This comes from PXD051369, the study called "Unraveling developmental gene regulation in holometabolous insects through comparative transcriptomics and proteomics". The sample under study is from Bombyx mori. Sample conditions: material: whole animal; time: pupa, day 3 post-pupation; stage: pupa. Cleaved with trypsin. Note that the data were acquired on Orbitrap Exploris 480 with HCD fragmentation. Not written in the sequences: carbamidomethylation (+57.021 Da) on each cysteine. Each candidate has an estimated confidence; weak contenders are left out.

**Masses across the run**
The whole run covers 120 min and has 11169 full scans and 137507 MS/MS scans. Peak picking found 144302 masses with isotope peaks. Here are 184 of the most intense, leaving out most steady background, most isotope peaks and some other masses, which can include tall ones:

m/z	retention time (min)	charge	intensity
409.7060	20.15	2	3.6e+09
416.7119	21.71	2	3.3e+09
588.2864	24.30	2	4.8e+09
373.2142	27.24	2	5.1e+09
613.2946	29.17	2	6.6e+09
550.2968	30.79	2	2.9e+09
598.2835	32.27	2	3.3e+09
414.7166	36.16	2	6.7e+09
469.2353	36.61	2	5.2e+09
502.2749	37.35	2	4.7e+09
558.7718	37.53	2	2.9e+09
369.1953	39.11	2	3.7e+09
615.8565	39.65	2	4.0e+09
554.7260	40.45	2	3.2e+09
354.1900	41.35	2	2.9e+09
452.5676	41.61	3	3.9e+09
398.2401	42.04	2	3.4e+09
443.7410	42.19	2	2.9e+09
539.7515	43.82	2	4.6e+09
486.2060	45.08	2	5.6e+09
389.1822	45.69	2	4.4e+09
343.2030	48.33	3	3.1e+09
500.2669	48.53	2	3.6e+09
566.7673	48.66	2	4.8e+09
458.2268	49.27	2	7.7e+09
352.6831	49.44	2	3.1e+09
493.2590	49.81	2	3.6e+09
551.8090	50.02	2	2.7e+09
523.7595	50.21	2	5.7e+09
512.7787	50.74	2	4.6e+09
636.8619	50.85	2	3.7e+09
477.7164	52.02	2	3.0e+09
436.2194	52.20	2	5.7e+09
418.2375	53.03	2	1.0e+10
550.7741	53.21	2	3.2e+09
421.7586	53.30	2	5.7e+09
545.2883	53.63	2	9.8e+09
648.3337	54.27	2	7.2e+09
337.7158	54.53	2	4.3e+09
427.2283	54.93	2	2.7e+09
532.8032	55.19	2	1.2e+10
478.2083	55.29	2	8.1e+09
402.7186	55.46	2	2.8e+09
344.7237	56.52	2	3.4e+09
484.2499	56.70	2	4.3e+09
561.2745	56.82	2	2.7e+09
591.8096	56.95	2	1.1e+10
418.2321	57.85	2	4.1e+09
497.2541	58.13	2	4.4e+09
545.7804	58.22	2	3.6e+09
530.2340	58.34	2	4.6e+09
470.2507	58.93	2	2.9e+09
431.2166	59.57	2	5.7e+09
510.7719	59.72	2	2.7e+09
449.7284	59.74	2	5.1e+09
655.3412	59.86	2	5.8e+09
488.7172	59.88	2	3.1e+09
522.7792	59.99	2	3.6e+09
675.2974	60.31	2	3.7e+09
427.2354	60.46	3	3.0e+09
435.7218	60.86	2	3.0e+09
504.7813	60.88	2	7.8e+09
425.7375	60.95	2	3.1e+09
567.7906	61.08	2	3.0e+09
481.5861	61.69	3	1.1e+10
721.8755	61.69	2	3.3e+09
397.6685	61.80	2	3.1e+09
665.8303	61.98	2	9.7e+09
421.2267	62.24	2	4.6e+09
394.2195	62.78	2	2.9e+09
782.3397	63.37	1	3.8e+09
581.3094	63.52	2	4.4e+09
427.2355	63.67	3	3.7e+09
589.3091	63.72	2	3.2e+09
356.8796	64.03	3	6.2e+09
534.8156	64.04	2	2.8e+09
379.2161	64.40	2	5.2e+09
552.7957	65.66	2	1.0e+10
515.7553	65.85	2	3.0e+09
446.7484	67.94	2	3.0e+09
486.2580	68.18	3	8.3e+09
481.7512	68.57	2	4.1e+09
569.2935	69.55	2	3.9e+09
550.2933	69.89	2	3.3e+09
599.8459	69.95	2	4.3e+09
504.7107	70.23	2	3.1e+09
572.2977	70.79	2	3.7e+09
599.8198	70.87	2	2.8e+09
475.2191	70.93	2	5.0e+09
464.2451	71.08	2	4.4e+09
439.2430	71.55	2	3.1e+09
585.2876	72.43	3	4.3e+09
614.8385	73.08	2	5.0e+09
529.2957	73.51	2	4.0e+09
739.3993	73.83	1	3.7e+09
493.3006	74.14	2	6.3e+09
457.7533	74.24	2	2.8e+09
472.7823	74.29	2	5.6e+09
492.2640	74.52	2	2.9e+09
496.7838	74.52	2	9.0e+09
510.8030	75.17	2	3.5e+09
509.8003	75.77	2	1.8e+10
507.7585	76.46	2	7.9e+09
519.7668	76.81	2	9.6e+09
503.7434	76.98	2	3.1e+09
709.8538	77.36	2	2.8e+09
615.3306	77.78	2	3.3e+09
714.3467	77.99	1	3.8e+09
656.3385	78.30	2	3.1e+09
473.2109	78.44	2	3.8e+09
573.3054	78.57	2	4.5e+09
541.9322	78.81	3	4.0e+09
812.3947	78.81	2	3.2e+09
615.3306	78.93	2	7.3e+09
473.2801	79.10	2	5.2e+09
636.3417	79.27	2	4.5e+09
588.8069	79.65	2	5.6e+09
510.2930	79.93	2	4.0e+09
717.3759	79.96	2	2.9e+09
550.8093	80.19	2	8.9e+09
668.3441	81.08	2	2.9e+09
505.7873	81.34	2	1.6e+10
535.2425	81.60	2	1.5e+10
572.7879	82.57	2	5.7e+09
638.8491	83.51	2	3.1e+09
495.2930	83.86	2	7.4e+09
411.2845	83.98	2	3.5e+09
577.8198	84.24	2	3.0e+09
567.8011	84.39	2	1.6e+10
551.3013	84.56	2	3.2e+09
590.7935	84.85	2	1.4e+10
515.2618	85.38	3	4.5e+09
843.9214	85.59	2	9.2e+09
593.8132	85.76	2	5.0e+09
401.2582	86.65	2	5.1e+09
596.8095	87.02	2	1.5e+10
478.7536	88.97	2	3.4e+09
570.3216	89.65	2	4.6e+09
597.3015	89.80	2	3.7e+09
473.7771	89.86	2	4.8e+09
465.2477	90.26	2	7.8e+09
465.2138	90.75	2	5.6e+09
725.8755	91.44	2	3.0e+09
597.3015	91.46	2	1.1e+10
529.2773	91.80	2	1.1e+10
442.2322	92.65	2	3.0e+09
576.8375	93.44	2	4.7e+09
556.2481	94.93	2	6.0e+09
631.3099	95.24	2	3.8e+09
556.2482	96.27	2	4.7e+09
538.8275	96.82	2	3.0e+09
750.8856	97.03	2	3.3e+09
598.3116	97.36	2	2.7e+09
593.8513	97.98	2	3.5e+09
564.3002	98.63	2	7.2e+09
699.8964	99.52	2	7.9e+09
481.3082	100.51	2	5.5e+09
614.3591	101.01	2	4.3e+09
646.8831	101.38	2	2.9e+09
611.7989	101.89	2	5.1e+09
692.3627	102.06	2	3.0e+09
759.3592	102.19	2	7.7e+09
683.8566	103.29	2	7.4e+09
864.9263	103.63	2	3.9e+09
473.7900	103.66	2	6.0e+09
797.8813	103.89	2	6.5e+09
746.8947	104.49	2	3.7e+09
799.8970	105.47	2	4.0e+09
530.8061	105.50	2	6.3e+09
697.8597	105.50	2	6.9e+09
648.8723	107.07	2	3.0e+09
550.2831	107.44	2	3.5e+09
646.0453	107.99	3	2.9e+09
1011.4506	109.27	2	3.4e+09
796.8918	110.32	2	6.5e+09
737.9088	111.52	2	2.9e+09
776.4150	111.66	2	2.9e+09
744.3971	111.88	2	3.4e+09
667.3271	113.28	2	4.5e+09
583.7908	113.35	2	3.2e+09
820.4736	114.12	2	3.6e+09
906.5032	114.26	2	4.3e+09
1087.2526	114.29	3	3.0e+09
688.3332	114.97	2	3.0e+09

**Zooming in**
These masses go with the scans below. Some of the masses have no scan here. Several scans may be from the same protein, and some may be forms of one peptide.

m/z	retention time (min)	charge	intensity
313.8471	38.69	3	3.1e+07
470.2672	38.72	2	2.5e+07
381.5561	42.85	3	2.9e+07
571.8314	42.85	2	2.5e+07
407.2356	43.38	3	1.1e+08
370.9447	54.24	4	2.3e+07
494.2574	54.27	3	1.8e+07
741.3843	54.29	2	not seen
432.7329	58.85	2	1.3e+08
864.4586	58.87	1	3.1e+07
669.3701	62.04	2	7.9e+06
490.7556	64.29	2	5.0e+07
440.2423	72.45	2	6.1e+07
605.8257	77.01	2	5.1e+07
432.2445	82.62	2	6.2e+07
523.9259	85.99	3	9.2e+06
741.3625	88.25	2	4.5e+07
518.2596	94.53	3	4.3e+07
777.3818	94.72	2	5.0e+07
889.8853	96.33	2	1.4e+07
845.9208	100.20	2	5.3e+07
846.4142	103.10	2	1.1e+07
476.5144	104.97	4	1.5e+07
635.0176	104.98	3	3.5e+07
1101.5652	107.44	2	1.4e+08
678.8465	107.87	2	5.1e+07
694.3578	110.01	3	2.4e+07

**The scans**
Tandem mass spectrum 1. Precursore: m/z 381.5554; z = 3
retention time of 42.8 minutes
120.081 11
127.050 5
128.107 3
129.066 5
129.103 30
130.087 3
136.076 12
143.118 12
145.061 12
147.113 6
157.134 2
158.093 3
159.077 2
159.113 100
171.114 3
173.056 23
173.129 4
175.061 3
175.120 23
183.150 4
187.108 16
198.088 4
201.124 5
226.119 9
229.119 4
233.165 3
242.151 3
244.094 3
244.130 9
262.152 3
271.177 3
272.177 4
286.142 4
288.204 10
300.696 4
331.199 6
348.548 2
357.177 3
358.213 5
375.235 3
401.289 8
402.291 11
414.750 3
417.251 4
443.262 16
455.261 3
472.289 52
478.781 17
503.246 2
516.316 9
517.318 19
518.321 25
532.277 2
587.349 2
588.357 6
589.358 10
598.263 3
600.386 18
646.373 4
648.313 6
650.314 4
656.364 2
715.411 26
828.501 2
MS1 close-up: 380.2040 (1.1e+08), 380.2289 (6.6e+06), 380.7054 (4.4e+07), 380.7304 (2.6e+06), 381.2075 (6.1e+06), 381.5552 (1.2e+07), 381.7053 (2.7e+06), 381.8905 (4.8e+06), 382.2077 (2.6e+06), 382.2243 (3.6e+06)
What each peak is: 129.066 (int(AG)), 143.118 (int(VA-CO)), 158.093 (y1-NH3), 159.113 (a2), 171.114 (int(VA)), 173.129 (int(LS-CO)), 175.120 (y1), 187.108 (b2), 201.124 (int(LS)), 229.119 (int(ID)), 242.151 (int(AGI)), 244.130 (int(DK)), 262.152 (y2), 286.142 (int(GID)), 300.696 (y5(2+)), 357.177 (int(AGID)), 358.213 (y6(2+)), 375.235 (y3), 414.750 (y7(2+)), 443.262 (y8(2+)), 455.261 (y4-NH3), 472.289 (y4), 478.781 (y9(2+)), 600.386 (y5), 715.411 (y6), 828.501 (y7)
Proposed peptides:
* SVAGIDKPLSR	0.99
Likely also present: DGADIIR, 2+, precursor 380.20. Ions: 173.056 (b2), 244.094 (b3), 288.204 (y2), 401.289 (y3), 516.316 (y4), 587.349 (y5)

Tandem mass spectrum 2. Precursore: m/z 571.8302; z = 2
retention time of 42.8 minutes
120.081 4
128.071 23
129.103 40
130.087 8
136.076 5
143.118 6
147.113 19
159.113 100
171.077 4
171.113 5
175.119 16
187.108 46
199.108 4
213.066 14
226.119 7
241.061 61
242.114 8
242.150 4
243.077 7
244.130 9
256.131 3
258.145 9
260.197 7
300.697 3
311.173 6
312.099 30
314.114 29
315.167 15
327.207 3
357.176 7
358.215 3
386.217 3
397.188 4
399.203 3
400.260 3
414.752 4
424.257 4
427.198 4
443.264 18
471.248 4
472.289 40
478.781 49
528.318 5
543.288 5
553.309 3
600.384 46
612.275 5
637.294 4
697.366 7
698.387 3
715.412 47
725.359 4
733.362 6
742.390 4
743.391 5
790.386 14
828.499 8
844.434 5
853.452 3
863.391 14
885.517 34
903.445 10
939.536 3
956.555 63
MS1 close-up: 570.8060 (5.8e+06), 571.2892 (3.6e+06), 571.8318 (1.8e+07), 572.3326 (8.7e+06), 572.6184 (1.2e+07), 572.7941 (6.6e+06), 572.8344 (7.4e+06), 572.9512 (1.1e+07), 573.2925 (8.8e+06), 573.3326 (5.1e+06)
Same neutral mass as scan 1, at another charge and at about the same time. The peaks in common include that scan's y4, y5, y5(2+), y6, y7, y7(2+), y8(2+) and y9(2+).
What each peak is: 143.118 (int(VA-CO)), 159.113 (a2), 171.113 (int(VA)), 175.119 (y1), 187.108 (b2), 242.150 (int(AGI)), 244.130 (int(DK)), 258.145 (b3), 300.697 (y5(2+)), 315.167 (b4), 357.176 (int(AGID)), 414.752 (y7(2+)), 443.264 (y8(2+)), 472.289 (y4), 478.781 (y9(2+)), 528.318 (y10(2+)), 600.384 (y5), 698.387 (y6-NH3), 715.412 (y6), 828.499 (y7), 885.517 (y8), 939.536 (y9-NH3), 956.555 (y9)
Proposed peptides:
* SVAGIDKPLSR	0.99
Likely also present: RPEDNLKPEGEFER, 3+, precursor 572.62. Ions: 612.275 (b5), 637.294 (y5), 725.359 (b6), 853.452 (b7), 863.391 (y7)

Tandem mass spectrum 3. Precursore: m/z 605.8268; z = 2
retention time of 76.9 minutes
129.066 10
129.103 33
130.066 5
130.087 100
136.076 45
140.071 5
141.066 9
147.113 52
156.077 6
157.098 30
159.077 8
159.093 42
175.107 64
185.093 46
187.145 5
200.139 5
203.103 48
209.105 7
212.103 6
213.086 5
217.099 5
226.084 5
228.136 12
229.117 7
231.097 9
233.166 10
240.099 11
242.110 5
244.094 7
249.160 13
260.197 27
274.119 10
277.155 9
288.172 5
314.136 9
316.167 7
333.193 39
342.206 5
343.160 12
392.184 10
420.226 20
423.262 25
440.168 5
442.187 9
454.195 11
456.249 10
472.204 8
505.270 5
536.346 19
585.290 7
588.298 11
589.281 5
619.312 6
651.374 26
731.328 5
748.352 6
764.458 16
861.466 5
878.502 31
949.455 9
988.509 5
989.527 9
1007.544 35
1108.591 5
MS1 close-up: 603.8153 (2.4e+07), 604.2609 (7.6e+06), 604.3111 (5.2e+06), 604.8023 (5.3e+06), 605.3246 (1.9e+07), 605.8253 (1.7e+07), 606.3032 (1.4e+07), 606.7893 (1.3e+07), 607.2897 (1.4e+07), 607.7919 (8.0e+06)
What each peak is: 129.103 (y1-H2O), 130.087 (y1-NH3), 136.076 (Y immonium), 147.113 (y1), 175.107 (a2), 185.093 (b2-H2O), 200.139 (int(NL-CO)), 203.103 (b2), 213.086 (int(TE-H2O)), 226.084 (int(EN-H2O)), 228.136 (int(NL)), 229.117 (int(LD)), 231.097 (int(TE)), 244.094 (int(EN)), 249.160 (int(LY-CO)), 260.197 (y2), 277.155 (int(LY)), 314.136 (b3-H2O), 342.206 (int(LDL)), 343.160 (int(NLD)), 392.184 (int(DLY)), 423.262 (y3), 456.249 (int(NLDL)), 472.204 (int(ENLD)), 505.270 (int(LDLY)), 536.346 (y4), 651.374 (y5), 764.458 (y6), 878.502 (y7), 989.527 (y8-H2O), 1007.544 (y8), 1108.591 (y9)
Proposed peptides:
* TTENLDLYLK as its M+1 isotope	0.99

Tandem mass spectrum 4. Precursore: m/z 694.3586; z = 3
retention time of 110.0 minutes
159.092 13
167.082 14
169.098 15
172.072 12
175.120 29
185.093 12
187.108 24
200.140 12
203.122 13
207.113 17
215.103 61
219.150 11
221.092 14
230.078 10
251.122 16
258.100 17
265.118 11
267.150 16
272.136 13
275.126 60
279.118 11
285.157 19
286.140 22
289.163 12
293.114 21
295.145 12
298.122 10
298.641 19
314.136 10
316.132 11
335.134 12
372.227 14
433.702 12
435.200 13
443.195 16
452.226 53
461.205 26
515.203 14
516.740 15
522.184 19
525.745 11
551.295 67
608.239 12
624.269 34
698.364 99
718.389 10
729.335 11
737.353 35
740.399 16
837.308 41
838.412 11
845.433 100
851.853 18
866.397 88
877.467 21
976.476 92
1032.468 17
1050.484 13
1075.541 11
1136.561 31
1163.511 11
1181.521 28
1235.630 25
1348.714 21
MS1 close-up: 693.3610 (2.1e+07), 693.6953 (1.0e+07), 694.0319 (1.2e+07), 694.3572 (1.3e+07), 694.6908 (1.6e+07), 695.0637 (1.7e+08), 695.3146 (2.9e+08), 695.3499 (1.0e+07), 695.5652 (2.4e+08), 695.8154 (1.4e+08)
What each peak is: 187.108 (a2), 215.103 (b2), 286.140 (b3), 740.399 (y6), 877.467 (y7), 1136.561 (y9), 1235.630 (y10), 1348.714 (y11)
Proposed peptides:
* VDAYGNILVCVHGFEFLK	0.90

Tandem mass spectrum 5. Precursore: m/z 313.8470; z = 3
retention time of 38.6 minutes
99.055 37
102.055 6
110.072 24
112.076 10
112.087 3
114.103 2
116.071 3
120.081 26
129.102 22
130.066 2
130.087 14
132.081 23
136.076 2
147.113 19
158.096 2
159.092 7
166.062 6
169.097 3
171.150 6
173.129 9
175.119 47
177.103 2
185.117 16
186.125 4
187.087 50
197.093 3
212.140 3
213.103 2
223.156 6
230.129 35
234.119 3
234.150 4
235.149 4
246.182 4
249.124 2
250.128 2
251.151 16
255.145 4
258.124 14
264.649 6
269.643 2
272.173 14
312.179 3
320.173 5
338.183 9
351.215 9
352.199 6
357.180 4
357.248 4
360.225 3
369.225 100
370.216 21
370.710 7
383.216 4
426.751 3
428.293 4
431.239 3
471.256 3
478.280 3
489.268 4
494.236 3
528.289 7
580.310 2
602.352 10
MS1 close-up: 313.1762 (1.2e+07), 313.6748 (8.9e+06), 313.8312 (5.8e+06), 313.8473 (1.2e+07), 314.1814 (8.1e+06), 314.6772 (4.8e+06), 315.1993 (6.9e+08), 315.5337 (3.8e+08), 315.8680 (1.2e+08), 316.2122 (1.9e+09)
What each peak is: 102.055 (E immonium), 110.072 (H immonium), 129.102 (y1-H2O), 130.087 (y1-NH3), 147.113 (y1), 173.129 (a2), 246.182 (y2), 320.173 (b3-H2O), 338.183 (b3), 360.225 (y3), 426.751 (y7(2+)), 471.256 (y4-H2O), 489.268 (y4), 580.310 (b5), 602.352 (y5)
Proposed peptides:
* SLHLENVK	0.99

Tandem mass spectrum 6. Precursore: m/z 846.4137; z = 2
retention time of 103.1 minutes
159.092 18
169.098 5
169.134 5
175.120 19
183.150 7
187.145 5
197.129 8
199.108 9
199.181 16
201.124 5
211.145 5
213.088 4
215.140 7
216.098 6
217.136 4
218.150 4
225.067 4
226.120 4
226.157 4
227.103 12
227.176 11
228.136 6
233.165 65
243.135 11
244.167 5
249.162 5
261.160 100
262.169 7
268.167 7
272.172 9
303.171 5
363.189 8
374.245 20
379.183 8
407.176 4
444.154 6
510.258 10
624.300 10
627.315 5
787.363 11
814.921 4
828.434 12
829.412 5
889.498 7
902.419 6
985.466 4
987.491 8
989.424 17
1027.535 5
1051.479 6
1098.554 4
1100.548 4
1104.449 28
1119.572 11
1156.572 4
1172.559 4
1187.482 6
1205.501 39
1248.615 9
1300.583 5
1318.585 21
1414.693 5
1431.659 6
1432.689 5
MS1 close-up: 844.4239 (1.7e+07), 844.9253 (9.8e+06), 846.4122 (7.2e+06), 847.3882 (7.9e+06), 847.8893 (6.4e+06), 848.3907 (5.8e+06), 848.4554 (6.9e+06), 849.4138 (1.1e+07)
What each peak is: 187.145 (int(LT-CO)), 197.129 (int(LT-H2O)), 199.181 (int(IL-CO)), 215.140 (int(LT)), 227.176 (int(IL)), 233.165 (a2), 261.160 (b2), 363.189 (y3), 374.245 (b3), 510.258 (y4), 624.300 (y5), 787.363 (y6), 989.424 (y8), 1104.449 (y9), 1187.482 (y10-H2O), 1205.501 (y10), 1300.583 (y11-H2O), 1318.585 (y11), 1431.659 (y12)
Proposed peptides:
* LFILTN[Deamidated]SDYNFTDK	0.99

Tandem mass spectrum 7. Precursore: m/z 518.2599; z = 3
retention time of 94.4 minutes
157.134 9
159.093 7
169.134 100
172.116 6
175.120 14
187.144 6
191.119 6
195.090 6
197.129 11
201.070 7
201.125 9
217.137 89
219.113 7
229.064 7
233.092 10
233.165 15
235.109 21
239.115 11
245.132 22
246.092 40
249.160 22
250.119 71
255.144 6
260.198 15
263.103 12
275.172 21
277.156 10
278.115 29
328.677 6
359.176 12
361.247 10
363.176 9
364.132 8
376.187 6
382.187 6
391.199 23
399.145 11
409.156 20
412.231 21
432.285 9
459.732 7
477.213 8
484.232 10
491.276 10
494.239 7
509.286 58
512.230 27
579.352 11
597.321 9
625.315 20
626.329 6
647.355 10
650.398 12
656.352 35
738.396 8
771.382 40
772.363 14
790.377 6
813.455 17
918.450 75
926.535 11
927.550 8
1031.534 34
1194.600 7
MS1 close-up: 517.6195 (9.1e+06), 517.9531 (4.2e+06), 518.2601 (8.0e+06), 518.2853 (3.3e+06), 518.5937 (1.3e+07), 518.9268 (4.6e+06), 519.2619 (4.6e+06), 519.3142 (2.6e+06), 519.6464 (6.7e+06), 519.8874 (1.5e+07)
What each peak is: 201.125 (y2-NH3), 217.137 (a2), 245.132 (b2), 255.144 (y5(2+)), 275.172 (y3), 328.677 (y6(2+)), 359.176 (b3), 363.176 (int(PHGA)), 376.187 (int(LFD)), 382.187 (int(FPH)), 391.199 (int(NYL)), 409.156 (int(MNY)), 412.231 (y4), 459.732 (y8(2+)), 509.286 (y5), 656.352 (y6), 771.382 (y7), 918.450 (y8), 1031.534 (y9), 1194.600 (y10)
Proposed peptides:
* IMNYLFDFPHGAK	0.99

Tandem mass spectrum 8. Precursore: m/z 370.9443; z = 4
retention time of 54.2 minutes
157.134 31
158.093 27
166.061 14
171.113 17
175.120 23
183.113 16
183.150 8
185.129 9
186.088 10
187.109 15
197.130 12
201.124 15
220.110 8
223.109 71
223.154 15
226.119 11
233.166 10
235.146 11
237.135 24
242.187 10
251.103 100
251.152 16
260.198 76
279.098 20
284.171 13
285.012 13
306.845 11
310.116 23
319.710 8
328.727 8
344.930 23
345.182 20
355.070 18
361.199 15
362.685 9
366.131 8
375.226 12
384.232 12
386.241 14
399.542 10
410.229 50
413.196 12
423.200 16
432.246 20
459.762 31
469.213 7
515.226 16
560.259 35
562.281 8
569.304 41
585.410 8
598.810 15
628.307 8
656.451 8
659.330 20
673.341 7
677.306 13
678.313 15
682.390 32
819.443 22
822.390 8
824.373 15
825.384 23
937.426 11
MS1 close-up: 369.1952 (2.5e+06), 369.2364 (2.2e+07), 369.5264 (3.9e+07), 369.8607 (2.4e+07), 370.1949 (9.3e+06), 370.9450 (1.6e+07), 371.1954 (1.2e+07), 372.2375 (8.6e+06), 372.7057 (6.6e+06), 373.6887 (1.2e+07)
What each peak is: 158.093 (a2), 186.088 (b2), 242.187 (y2-H2O), 260.198 (y2), 306.845 (y8(3+)), 310.116 (int(HGD)), 361.199 (y9(3+)), 375.226 (y3), 399.542 (y10(3+)), 410.229 (y7(2+)), 423.200 (int(IHGD)), 432.246 (y4), 459.762 (y8(2+)), 515.226 (int(DYVH)), 569.304 (y5), 598.810 (y10(2+)), 682.390 (y6), 819.443 (y7)
Proposed peptides:
* NAVDYVHIHGDLK	0.99

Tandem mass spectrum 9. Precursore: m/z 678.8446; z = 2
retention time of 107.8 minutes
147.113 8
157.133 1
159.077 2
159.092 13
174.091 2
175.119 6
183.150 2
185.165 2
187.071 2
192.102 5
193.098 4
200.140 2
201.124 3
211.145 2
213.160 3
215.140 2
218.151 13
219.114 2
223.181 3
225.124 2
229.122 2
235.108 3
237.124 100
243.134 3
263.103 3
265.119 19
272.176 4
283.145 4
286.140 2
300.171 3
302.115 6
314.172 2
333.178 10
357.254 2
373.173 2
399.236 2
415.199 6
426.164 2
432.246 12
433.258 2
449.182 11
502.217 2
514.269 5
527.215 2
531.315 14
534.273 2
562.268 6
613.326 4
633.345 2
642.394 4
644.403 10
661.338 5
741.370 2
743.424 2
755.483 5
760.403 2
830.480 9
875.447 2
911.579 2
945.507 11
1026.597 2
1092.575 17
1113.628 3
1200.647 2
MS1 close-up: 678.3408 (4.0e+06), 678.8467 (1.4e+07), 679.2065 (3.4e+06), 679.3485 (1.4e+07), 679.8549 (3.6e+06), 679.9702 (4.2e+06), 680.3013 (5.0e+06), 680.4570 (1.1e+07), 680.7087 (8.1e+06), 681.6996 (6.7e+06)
What each peak is: 147.113 (y1), 159.077 (int(DA-CO)), 159.092 (W immonium), 185.165 (int(IV-CO)), 187.071 (int(DA)), 200.140 (y2-H2O), 201.124 (y2-NH3), 213.160 (int(IV)), 218.151 (y2), 235.108 (int(FD-CO)), 237.124 (a2), 263.103 (int(FD)), 265.119 (b2), 272.176 (int(WI-CO)), 286.140 (int(VDA)), 300.171 (int(WI)), 302.115 (int(DW)), 314.172 (int(VVD)), 333.178 (y3), 415.199 (int(DWI)), 432.246 (y4), 449.182 (int(FDW)), 514.269 (int(DWIV)), 527.215 (b4), 531.315 (y5), 562.268 (int(FDWI)), 644.403 (y6), 830.480 (y7), 945.507 (y8), 1092.575 (y9)
Proposed peptides:
* TYFDWIVVDAK	0.99

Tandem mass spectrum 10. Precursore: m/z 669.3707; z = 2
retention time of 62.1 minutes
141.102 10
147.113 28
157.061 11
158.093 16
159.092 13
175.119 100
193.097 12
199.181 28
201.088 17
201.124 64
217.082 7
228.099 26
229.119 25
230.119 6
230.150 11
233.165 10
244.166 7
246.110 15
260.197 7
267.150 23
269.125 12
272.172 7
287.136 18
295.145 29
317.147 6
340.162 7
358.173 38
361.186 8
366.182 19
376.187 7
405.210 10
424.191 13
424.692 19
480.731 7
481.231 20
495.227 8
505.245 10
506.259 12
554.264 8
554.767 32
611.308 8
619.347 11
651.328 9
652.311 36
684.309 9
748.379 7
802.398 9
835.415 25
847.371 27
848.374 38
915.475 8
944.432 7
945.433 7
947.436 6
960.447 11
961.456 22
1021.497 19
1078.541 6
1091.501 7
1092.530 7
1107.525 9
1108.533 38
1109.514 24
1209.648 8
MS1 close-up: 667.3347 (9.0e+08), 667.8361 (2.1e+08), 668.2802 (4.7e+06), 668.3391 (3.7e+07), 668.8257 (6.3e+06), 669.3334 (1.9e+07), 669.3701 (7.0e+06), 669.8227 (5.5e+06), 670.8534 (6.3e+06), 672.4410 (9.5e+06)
What each peak is: 147.113 (y1), 230.150 (b2), 260.197 (y2), 802.398 (b7), 915.475 (b8), 1078.541 (b9), 1209.648 (y10)
Proposed peptides:
* KTTENLDLYLK	0.90

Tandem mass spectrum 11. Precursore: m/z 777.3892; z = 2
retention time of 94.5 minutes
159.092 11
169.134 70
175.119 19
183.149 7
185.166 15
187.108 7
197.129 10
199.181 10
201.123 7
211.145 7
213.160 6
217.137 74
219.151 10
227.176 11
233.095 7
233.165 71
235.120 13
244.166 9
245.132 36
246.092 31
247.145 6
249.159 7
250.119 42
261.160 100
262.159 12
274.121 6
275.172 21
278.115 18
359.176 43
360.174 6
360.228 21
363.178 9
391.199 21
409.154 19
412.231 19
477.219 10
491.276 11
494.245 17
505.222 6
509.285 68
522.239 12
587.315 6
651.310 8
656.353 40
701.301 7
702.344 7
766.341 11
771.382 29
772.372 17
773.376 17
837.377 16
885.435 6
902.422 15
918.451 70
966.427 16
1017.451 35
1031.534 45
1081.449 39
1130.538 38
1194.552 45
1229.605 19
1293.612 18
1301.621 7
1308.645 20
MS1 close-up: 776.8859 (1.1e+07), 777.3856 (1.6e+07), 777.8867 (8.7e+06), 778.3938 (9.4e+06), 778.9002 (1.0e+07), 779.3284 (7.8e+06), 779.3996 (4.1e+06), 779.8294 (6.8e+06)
What each peak is: 201.123 (y2-NH3), 217.137 (a2), 245.132 (b2), 275.172 (y3), 359.176 (b3), 363.178 (int(PHGA)), 391.199 (int(NYL)), 409.154 (int(MNY)), 412.231 (y4), 494.245 (a4), 509.285 (y5), 522.239 (b4), 656.353 (y6), 771.382 (y7), 918.451 (y8), 1031.534 (y9), 1308.645 (y11)
Proposed peptides:
* IMNYLFDFPHGAK as its M+1 isotope	0.99

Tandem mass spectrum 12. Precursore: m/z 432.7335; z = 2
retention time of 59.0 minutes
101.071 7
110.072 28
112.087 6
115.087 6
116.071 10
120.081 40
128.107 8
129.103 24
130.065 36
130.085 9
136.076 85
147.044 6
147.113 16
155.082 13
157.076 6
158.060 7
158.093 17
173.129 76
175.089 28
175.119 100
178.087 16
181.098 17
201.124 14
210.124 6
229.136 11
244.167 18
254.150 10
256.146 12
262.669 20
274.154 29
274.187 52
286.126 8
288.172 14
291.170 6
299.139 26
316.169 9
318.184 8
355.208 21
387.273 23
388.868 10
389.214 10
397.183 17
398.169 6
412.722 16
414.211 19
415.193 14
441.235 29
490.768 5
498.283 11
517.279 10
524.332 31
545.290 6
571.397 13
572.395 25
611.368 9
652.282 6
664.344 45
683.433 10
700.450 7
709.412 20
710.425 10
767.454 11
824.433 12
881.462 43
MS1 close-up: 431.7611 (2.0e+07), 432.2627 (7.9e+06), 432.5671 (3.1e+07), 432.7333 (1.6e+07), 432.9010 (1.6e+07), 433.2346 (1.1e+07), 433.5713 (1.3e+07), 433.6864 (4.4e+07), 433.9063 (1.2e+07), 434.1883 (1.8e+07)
What each peak is: 101.071 (Q immonium), 112.087 (R-NH3 immonium), 120.081 (F immonium), 158.093 (y1-NH3), 173.129 (a2), 175.119 (y1), 201.124 (b2), 274.187 (y2), 389.214 (y3), 517.279 (y4), 664.344 (y5)
Proposed peptides:
* SIFQDVR	0.85
* another sequence or form	0.15

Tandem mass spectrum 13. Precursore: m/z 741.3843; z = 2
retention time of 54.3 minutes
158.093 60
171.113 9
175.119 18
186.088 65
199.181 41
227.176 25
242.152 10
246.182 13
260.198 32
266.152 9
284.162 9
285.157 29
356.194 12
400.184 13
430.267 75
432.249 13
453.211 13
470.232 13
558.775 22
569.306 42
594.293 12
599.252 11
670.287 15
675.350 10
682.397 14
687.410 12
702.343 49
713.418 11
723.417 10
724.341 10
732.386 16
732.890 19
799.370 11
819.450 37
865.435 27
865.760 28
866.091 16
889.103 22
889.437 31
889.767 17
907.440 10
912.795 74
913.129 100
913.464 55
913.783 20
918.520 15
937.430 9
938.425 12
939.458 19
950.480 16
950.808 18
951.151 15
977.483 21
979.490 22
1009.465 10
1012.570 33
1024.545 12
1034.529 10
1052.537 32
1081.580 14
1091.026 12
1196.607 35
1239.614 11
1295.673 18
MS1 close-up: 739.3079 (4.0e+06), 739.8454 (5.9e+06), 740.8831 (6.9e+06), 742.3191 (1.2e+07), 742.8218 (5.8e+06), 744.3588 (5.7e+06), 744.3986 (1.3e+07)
What each peak is: 158.093 (a2), 186.088 (b2), 260.198 (y2), 285.157 (b3), 400.184 (b4), 432.249 (y4), 569.306 (y5), 675.350 (y12-NH3(2+)), 682.397 (y6), 799.370 (b7), 819.450 (y7), 918.520 (y8), 1081.580 (y9), 1196.607 (y10), 1295.673 (y11)
Proposed peptides:
* NAVDYVHIHGDLK as its M+1 isotope	0.99

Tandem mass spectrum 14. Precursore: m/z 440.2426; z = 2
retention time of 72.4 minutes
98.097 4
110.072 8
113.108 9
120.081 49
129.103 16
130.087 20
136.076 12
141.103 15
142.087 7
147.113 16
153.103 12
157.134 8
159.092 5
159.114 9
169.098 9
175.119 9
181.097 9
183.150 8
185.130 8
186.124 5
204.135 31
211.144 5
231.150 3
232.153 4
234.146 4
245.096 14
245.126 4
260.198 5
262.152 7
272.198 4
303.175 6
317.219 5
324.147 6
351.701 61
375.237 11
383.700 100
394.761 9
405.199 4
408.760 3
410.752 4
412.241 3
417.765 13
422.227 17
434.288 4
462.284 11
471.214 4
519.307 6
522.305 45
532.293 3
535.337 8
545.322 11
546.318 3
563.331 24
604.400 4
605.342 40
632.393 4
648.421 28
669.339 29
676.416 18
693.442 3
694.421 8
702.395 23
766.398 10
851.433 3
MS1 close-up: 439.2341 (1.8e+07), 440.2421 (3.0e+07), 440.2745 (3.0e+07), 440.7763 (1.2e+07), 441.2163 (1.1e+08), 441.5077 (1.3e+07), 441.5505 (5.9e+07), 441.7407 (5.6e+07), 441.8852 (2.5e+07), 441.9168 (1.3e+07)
What each peak is: 120.081 (F immonium), 175.119 (y1), 183.150 (a2), 211.144 (b2), 245.126 (y2-NH3), 262.152 (y2), 351.701 (y6-CH4SO(2+)), 375.237 (y3), 383.700 (y6(2+)), 522.305 (y4), 605.342 (y5-CH4SO), 669.339 (y5), 702.395 (y6-CH4SO), 766.398 (y6)
Proposed peptides:
* LPM[Oxidation]FLSR	0.99

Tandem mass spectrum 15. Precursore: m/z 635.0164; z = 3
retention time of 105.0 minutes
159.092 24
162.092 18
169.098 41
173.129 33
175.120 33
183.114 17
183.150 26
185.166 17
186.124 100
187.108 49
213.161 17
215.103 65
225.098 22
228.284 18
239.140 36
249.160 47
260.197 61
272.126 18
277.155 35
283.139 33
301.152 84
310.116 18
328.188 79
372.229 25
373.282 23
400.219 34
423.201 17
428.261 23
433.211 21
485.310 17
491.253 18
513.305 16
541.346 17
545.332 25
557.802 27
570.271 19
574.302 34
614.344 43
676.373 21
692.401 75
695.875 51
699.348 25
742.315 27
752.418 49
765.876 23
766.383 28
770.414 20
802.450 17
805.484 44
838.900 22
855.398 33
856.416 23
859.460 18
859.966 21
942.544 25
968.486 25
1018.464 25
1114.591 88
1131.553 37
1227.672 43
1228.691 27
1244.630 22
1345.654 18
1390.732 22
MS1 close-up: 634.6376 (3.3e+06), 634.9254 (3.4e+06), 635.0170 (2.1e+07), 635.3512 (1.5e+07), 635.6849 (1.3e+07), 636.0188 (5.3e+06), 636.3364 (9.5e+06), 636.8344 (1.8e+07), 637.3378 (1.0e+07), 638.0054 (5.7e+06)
What each peak is: 169.098 (b2-NH3), 185.166 (int(VL-CO)), 186.124 (b2), 187.108 (int(DV-CO)), 213.161 (int(VL)), 215.103 (int(DV)), 249.160 (int(LY-CO)), 260.197 (y2), 277.155 (int(LY)), 283.139 (b3-H2O), 301.152 (b3), 310.116 (int(GDH)), 328.188 (int(DVL)), 372.229 (a4), 373.282 (y3), 400.219 (b4), 423.201 (int(IGDH)), 433.211 (int(IFGD)), 485.310 (a5), 491.253 (int(DVLY)), 513.305 (b5), 545.332 (y5), 557.802 (y10(2+)), 614.344 (y11(2+)), 676.373 (b6), 692.401 (y6), 695.875 (y12(2+)), 752.418 (y13(2+)), 805.484 (y7), 859.460 (y15(2+)), 859.966 (y15(2+) iso1), 942.544 (y8), 1114.591 (y10), 1227.672 (y11), 1390.732 (y12)
Proposed peptides:
* GKDVLYIGDHIFGDILK	0.99

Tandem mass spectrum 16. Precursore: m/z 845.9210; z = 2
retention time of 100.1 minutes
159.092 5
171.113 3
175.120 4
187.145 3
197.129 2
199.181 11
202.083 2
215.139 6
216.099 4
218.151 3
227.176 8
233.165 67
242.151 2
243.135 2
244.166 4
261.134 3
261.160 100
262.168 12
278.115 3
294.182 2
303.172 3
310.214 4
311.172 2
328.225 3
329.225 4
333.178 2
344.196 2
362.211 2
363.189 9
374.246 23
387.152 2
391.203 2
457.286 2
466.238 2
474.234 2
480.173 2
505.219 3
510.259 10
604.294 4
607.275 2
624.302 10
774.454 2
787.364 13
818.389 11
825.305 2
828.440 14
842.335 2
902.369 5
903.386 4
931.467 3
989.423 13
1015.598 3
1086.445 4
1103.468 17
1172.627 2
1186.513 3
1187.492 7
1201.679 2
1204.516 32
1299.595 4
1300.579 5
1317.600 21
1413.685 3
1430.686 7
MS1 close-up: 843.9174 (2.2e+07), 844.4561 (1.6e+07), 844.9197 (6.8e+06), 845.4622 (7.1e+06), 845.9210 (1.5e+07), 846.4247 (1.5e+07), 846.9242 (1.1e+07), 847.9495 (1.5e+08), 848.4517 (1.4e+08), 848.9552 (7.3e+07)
Relative to scan 6, the neutral mass is about 0.99 Da lighter. Shared peaks include that scan's b2, b3, y3, y4, y5, y6 and y8. Shifted by that mass: that scan's y9 to 1103.468, y10 to 1204.516, y11 to 1317.600, y12 to 1430.686.
What each peak is: 187.145 (int(LT-CO)), 197.129 (int(LT-H2O)), 199.181 (int(IL-CO)), 202.083 (int(NS)), 215.139 (int(LT)), 216.099 (int(TN)), 227.176 (int(IL)), 233.165 (a2), 261.160 (b2), 278.115 (int(YN)), 310.214 (int(ILT-H2O)), 328.225 (int(ILT)), 363.189 (y3), 374.246 (b3), 480.173 (int(NSDY)), 510.259 (y4), 607.275 (y5-NH3), 624.302 (y5), 787.364 (y6), 989.423 (y8), 1086.445 (y9-NH3), 1103.468 (y9), 1186.513 (y10-H2O), 1187.492 (y10-NH3), 1204.516 (y10), 1299.595 (y11-H2O), 1300.579 (y11-NH3), 1317.600 (y11), 1430.686 (y12)
Proposed peptides:
* LFILTNSDYNFTDK	0.99

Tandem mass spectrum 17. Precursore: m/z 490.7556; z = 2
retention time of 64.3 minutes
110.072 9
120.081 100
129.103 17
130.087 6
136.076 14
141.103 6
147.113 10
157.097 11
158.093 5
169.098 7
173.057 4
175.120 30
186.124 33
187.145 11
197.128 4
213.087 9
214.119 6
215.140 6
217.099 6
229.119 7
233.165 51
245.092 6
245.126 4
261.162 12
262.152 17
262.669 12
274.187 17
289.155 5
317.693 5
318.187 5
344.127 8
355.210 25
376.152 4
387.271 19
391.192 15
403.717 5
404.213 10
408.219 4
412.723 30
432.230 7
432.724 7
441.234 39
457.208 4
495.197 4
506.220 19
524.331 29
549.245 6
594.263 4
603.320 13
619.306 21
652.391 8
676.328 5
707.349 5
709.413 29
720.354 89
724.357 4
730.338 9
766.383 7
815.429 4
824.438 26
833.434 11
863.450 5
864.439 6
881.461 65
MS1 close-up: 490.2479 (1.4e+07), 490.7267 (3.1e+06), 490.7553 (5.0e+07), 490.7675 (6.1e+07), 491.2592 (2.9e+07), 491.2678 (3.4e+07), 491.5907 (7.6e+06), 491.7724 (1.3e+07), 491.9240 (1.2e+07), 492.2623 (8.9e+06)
What each peak is: 120.081 (F immonium), 158.093 (y1-NH3), 175.120 (y1), 233.165 (a2), 245.126 (y2-NH3), 261.162 (b2), 262.152 (y2), 391.192 (y3), 408.219 (y7-H2O(2+)), 506.220 (y4), 619.306 (y5), 720.354 (y6), 815.429 (y7-H2O), 833.434 (y7)
Proposed peptides:
* FLTLDESR	0.99

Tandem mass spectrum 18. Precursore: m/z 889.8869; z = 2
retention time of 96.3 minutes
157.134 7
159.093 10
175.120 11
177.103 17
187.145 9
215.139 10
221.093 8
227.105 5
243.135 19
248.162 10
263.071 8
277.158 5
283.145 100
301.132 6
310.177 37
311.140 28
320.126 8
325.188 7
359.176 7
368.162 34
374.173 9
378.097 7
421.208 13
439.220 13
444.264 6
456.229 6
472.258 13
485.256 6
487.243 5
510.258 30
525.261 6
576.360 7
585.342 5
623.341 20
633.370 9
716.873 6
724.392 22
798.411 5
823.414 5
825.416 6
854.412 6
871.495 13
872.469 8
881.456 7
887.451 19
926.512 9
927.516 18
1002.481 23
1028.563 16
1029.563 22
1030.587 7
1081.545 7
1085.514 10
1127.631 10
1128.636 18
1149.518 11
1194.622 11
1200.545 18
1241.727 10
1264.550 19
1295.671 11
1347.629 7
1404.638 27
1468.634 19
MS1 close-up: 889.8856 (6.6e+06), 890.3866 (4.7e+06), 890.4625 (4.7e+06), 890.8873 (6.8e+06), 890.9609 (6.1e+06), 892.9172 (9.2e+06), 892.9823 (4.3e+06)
What each peak is: 187.145 (int(TL-CO)), 215.139 (int(TL)), 221.093 (int(YG)), 263.071 (int(DM[Oxidation])), 283.145 (a2), 310.177 (y2), 311.140 (b2), 320.126 (int(GFD)), 368.162 (b3), 378.097 (int(DM[Oxidation]D)), 421.208 (y3-H2O), 439.220 (y3), 510.258 (y4), 623.341 (y5), 724.392 (y6), 887.451 (y7), 1002.481 (y8), 1085.514 (y9-CH4SO), 1149.518 (y9), 1200.545 (y10-CH4SO), 1264.550 (y10), 1404.638 (y12-CH4SO), 1468.634 (y12)
Proposed peptides:
* FYGFDM[Oxidation]DYTLAEYK	0.99

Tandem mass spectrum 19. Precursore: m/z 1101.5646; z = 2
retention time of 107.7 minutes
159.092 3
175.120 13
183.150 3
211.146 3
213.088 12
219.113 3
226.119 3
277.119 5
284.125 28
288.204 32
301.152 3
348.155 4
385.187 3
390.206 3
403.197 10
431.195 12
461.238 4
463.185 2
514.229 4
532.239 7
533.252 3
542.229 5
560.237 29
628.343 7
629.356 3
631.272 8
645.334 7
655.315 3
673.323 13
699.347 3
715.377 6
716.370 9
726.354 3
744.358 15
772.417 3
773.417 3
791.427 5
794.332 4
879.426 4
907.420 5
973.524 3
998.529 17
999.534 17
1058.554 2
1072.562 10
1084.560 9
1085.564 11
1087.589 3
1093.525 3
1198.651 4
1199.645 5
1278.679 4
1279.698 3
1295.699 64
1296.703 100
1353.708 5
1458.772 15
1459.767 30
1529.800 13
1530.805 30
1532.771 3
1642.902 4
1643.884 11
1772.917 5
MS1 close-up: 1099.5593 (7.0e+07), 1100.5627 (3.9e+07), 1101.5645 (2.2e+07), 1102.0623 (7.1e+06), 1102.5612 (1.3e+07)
What each peak is: 175.120 (y1), 183.150 (int(PL-CO)), 211.146 (int(PL)), 213.088 (b2), 219.113 (int(AF)), 226.119 (int(PQ)), 277.119 (int(FE)), 284.125 (b3), 288.204 (y2), 348.155 (int(AFE)), 390.206 (int(FEI)), 403.197 (a4), 431.195 (b4), 461.238 (int(AFEI)), 463.185 (int(DAFE)), 532.239 (a5), 542.229 (b5-H2O), 560.237 (b5), 628.343 (y5), 655.315 (b6-H2O), 673.323 (b6), 715.377 (y6), 726.354 (b7-H2O), 744.358 (b7), 879.426 (a8), 907.420 (b8), 998.529 (y9), 999.534 (y9 iso1), 1085.564 (y10), 1198.651 (y11), 1199.645 (y11 iso1), 1278.679 (y12-NH3), 1295.699 (y12), 1296.703 (y12 iso1), 1458.772 (y13), 1529.800 (y14)
Proposed peptides:
* PDAFEIAYPLSPSVSPQDIR	0.99

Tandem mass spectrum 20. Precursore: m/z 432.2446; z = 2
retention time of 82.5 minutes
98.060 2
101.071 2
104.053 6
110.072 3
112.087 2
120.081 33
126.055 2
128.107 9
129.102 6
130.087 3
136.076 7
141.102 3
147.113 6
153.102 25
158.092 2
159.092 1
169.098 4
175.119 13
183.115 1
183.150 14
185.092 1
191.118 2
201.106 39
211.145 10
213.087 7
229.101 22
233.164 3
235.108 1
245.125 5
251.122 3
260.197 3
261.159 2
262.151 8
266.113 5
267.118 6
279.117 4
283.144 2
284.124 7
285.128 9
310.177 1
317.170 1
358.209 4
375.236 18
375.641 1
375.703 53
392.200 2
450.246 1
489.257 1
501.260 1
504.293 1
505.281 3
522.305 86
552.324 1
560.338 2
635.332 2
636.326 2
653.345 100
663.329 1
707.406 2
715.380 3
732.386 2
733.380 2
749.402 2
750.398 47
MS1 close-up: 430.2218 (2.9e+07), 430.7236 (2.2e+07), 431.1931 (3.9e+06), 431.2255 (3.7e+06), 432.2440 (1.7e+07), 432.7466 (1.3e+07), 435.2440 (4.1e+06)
Relative to scan 14, this peptide measures about 16.00 Da lighter. Shared peaks include that scan's b2, y1, y2, y3 and y4. Moved by the same mass, divided by the ion's charge: that scan's y5 to 653.345, y6 to 750.398, y6(2+) to 375.703.
What each peak is: 104.053 (M immonium), 112.087 (R-NH3 immonium), 120.081 (F immonium), 158.092 (y1-NH3), 175.119 (y1), 183.150 (a2), 201.106 (int(PM-CO)), 211.145 (b2), 229.101 (int(PM)), 233.164 (int(FL-CO)), 245.125 (y2-NH3), 251.122 (int(MF-CO)), 261.159 (int(FL)), 262.151 (y2), 279.117 (int(MF)), 358.209 (y3-NH3), 375.236 (y3), 375.703 (y6(2+)), 392.200 (int(MFL)), 489.257 (b4), 504.293 (y4-H2O), 505.281 (y4-NH3), 522.305 (y4), 635.332 (y5-H2O), 653.345 (y5), 732.386 (y6-H2O), 750.398 (y6)
Proposed peptides:
* LPMFLSR	0.99

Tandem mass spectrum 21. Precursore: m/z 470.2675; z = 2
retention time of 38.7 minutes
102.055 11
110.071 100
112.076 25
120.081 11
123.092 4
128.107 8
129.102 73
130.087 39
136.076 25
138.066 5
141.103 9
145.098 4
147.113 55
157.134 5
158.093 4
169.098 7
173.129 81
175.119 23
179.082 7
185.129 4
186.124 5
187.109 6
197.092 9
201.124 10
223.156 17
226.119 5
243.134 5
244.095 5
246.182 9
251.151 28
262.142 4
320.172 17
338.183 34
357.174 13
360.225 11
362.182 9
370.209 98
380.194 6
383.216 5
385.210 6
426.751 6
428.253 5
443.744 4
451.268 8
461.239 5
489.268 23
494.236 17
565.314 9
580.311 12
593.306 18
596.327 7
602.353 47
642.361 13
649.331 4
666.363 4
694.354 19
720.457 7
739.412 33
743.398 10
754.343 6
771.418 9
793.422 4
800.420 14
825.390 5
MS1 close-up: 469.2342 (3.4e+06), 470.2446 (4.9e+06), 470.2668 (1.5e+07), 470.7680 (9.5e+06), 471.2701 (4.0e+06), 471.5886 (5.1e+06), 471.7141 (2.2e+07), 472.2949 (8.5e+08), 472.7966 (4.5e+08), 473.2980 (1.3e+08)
Same neutral mass as scan 5, in a different charge state and at about the same time. Shared peaks include scan 5's b3, b5, y1, y2, y3, y4, y5 and y7(2+).
What each peak is: 102.055 (E immonium), 110.071 (H immonium), 129.102 (y1-H2O), 130.087 (y1-NH3), 147.113 (y1), 173.129 (a2), 201.124 (b2), 223.156 (int(LH-CO)), 243.134 (int(LE)), 244.095 (int(EN)), 246.182 (y2), 251.151 (int(LH)), 320.172 (b3-H2O), 338.183 (b3), 360.225 (y3), 362.182 (int(HLE-H2O)), 370.209 (y6(2+)), 380.194 (int(HLE)), 426.751 (y7(2+)), 451.268 (b4), 489.268 (y4), 494.236 (int(HLEN)), 580.311 (b5), 602.353 (y5), 666.363 (a6), 694.354 (b6), 739.412 (y6), 793.422 (b7)
Proposed peptides:
* SLHLENVK	0.99

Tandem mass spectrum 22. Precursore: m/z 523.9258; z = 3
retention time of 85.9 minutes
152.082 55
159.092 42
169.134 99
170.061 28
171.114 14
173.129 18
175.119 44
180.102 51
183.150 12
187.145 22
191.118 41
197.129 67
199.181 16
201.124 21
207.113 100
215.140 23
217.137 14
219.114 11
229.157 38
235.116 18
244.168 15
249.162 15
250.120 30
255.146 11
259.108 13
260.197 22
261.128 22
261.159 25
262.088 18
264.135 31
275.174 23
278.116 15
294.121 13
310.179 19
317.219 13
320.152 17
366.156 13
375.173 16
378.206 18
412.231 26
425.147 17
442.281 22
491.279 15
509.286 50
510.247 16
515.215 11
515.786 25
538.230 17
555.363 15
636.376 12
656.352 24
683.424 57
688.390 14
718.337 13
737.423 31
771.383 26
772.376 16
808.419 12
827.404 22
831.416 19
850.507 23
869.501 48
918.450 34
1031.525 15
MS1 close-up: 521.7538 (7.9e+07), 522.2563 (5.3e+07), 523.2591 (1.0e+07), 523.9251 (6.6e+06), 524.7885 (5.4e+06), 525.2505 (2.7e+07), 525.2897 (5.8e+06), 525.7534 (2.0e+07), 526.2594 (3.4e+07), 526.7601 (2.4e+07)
What each peak is: 197.129 (b2-CH4SO), 201.124 (y2-NH3), 255.146 (y5(2+)), 261.128 (b2), 275.174 (y3), 375.173 (b3), 412.231 (y4), 509.286 (y5), 538.230 (b4), 656.352 (y6), 771.383 (y7), 918.450 (y8), 1031.525 (y9)
Proposed peptides:
* IM[Oxidation]NYLFDFPHGAK as its M+1 isotope	0.99

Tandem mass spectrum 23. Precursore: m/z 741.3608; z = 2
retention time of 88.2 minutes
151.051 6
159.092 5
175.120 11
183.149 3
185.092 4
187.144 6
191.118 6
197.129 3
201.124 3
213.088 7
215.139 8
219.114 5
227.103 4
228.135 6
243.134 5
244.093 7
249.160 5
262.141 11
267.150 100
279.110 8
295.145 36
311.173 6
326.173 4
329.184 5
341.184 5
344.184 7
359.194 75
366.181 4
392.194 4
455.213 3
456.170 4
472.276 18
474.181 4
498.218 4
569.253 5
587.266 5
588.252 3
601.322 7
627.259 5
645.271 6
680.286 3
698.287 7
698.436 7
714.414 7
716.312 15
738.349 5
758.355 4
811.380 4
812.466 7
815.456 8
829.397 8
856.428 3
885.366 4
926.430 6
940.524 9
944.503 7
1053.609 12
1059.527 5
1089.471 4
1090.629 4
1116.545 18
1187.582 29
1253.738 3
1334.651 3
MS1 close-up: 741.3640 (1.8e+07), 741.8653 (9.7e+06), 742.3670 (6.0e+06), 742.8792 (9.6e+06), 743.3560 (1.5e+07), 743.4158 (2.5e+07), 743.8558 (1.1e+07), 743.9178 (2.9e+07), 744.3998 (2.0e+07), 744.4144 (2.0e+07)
What each peak is: 185.092 (int(PD-CO)), 187.144 (int(TL-CO)), 191.118 (int(FA-CO)), 197.129 (int(TL-H2O)), 213.088 (int(PD)), 215.139 (int(TL)), 219.114 (int(FA)), 243.134 (int(LE)), 244.093 (int(AGD)), 262.141 (y2), 267.150 (a2), 295.145 (b2), 326.173 (int(IPD)), 341.184 (y3-H2O), 344.184 (int(ETL)), 359.194 (y3), 366.181 (b3), 455.213 (int(EIPD)), 472.276 (y4), 601.322 (y5), 714.414 (y6), 815.456 (y7), 944.503 (y8), 1059.527 (y9), 1116.545 (y10), 1187.582 (y11), 1334.651 (y12)
Proposed peptides:
* FFAGDETLEIPDK	0.99

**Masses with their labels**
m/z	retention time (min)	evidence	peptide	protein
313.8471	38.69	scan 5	SLHLENVK	Cytosolic purine 5'-nucleotidase (A0A8R1WL78)
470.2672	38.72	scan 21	SLHLENVK	Cytosolic purine 5'-nucleotidase (A0A8R1WL78)
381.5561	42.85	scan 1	SVAGIDKPLSR	Cytosolic purine 5'-nucleotidase (A0A8R1WL78)
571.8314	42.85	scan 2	SVAGIDKPLSR	Cytosolic purine 5'-nucleotidase (A0A8R1WL78)
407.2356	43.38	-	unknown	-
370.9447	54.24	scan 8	NAVDYVHIHGDLK	Cytosolic purine 5'-nucleotidase (A0A8R1WL78)
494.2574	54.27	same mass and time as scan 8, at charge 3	NAVDYVHIHGDLK	Cytosolic purine 5'-nucleotidase (A0A8R1WL78)
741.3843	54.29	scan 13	NAVDYVHIHGDLK as its M+1 isotope	Cytosolic purine 5'-nucleotidase (A0A8R1WL78)
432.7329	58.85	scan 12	SIFQDVR	Cytosolic purine 5'-nucleotidase (A0A8R1WL78)
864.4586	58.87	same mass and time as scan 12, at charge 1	SIFQDVR	Cytosolic purine 5'-nucleotidase (A0A8R1WL78)
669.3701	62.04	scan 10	KTTENLDLYLK	Cytosolic purine 5'-nucleotidase (A0A8R1WL78)
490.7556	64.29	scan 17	FLTLDESR	Cytosolic purine 5'-nucleotidase (A0A8R1WL78)
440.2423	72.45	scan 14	LPM[Oxidation]FLSR	Cytosolic purine 5'-nucleotidase (A0A8R1WL78)
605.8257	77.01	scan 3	TTENLDLYLK as its M+1 isotope	Cytosolic purine 5'-nucleotidase (A0A8R1WL78)
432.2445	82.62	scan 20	LPMFLSR	Cytosolic purine 5'-nucleotidase (A0A8R1WL78)
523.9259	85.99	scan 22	IM[Oxidation]NYLFDFPHGAK as its M+1 isotope	Cytosolic purine 5'-nucleotidase (A0A8R1WL78)
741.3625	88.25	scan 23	FFAGDETLEIPDK	Cytosolic purine 5'-nucleotidase (A0A8R1WL78)
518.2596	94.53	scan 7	IMNYLFDFPHGAK	Cytosolic purine 5'-nucleotidase (A0A8R1WL78)
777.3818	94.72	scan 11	IMNYLFDFPHGAK as its M+1 isotope	Cytosolic purine 5'-nucleotidase (A0A8R1WL78)
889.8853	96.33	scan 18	FYGFDM[Oxidation]DYTLAEYK	Cytosolic purine 5'-nucleotidase (A0A8R1WL78)
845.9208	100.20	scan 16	LFILTNSDYNFTDK	Cytosolic purine 5'-nucleotidase (A0A8R1WL78)
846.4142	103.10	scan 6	LFILTN[Deamidated]SDYNFTDK	Cytosolic purine 5'-nucleotidase (A0A8R1WL78)
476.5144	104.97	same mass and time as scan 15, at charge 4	GKDVLYIGDHIFGDILK	Cytosolic purine 5'-nucleotidase (A0A8R1WL78)
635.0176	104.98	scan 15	GKDVLYIGDHIFGDILK	Cytosolic purine 5'-nucleotidase (A0A8R1WL78)
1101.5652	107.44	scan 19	PDAFEIAYPLSPSVSPQDIR	Cytosolic purine 5'-nucleotidase (A0A8R1WL78)
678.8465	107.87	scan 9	TYFDWIVVDAK	Cytosolic purine 5'-nucleotidase (A0A8R1WL78)
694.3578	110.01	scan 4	VDAYGNILVCVHGFEFLK	Cytosolic purine 5'-nucleotidase (A0A8R1WL78)

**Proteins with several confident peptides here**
- Scans 1, 2, 3, 4, 5, 6, 7, 8, 9, 10, 11, 12, 13, 14, 15, 16, 17, 18, 19, 20, 21, 22 and 23: 16 peptides of Cytosolic purine 5'-nucleotidase (A0A8R1WL78). These scans cover residues 2-21, 37-60, 97-118, 169-186, 198-205, 252-271, 273-283, 288-294, 302-328, 338-348 and 400-416 of its 634 residues.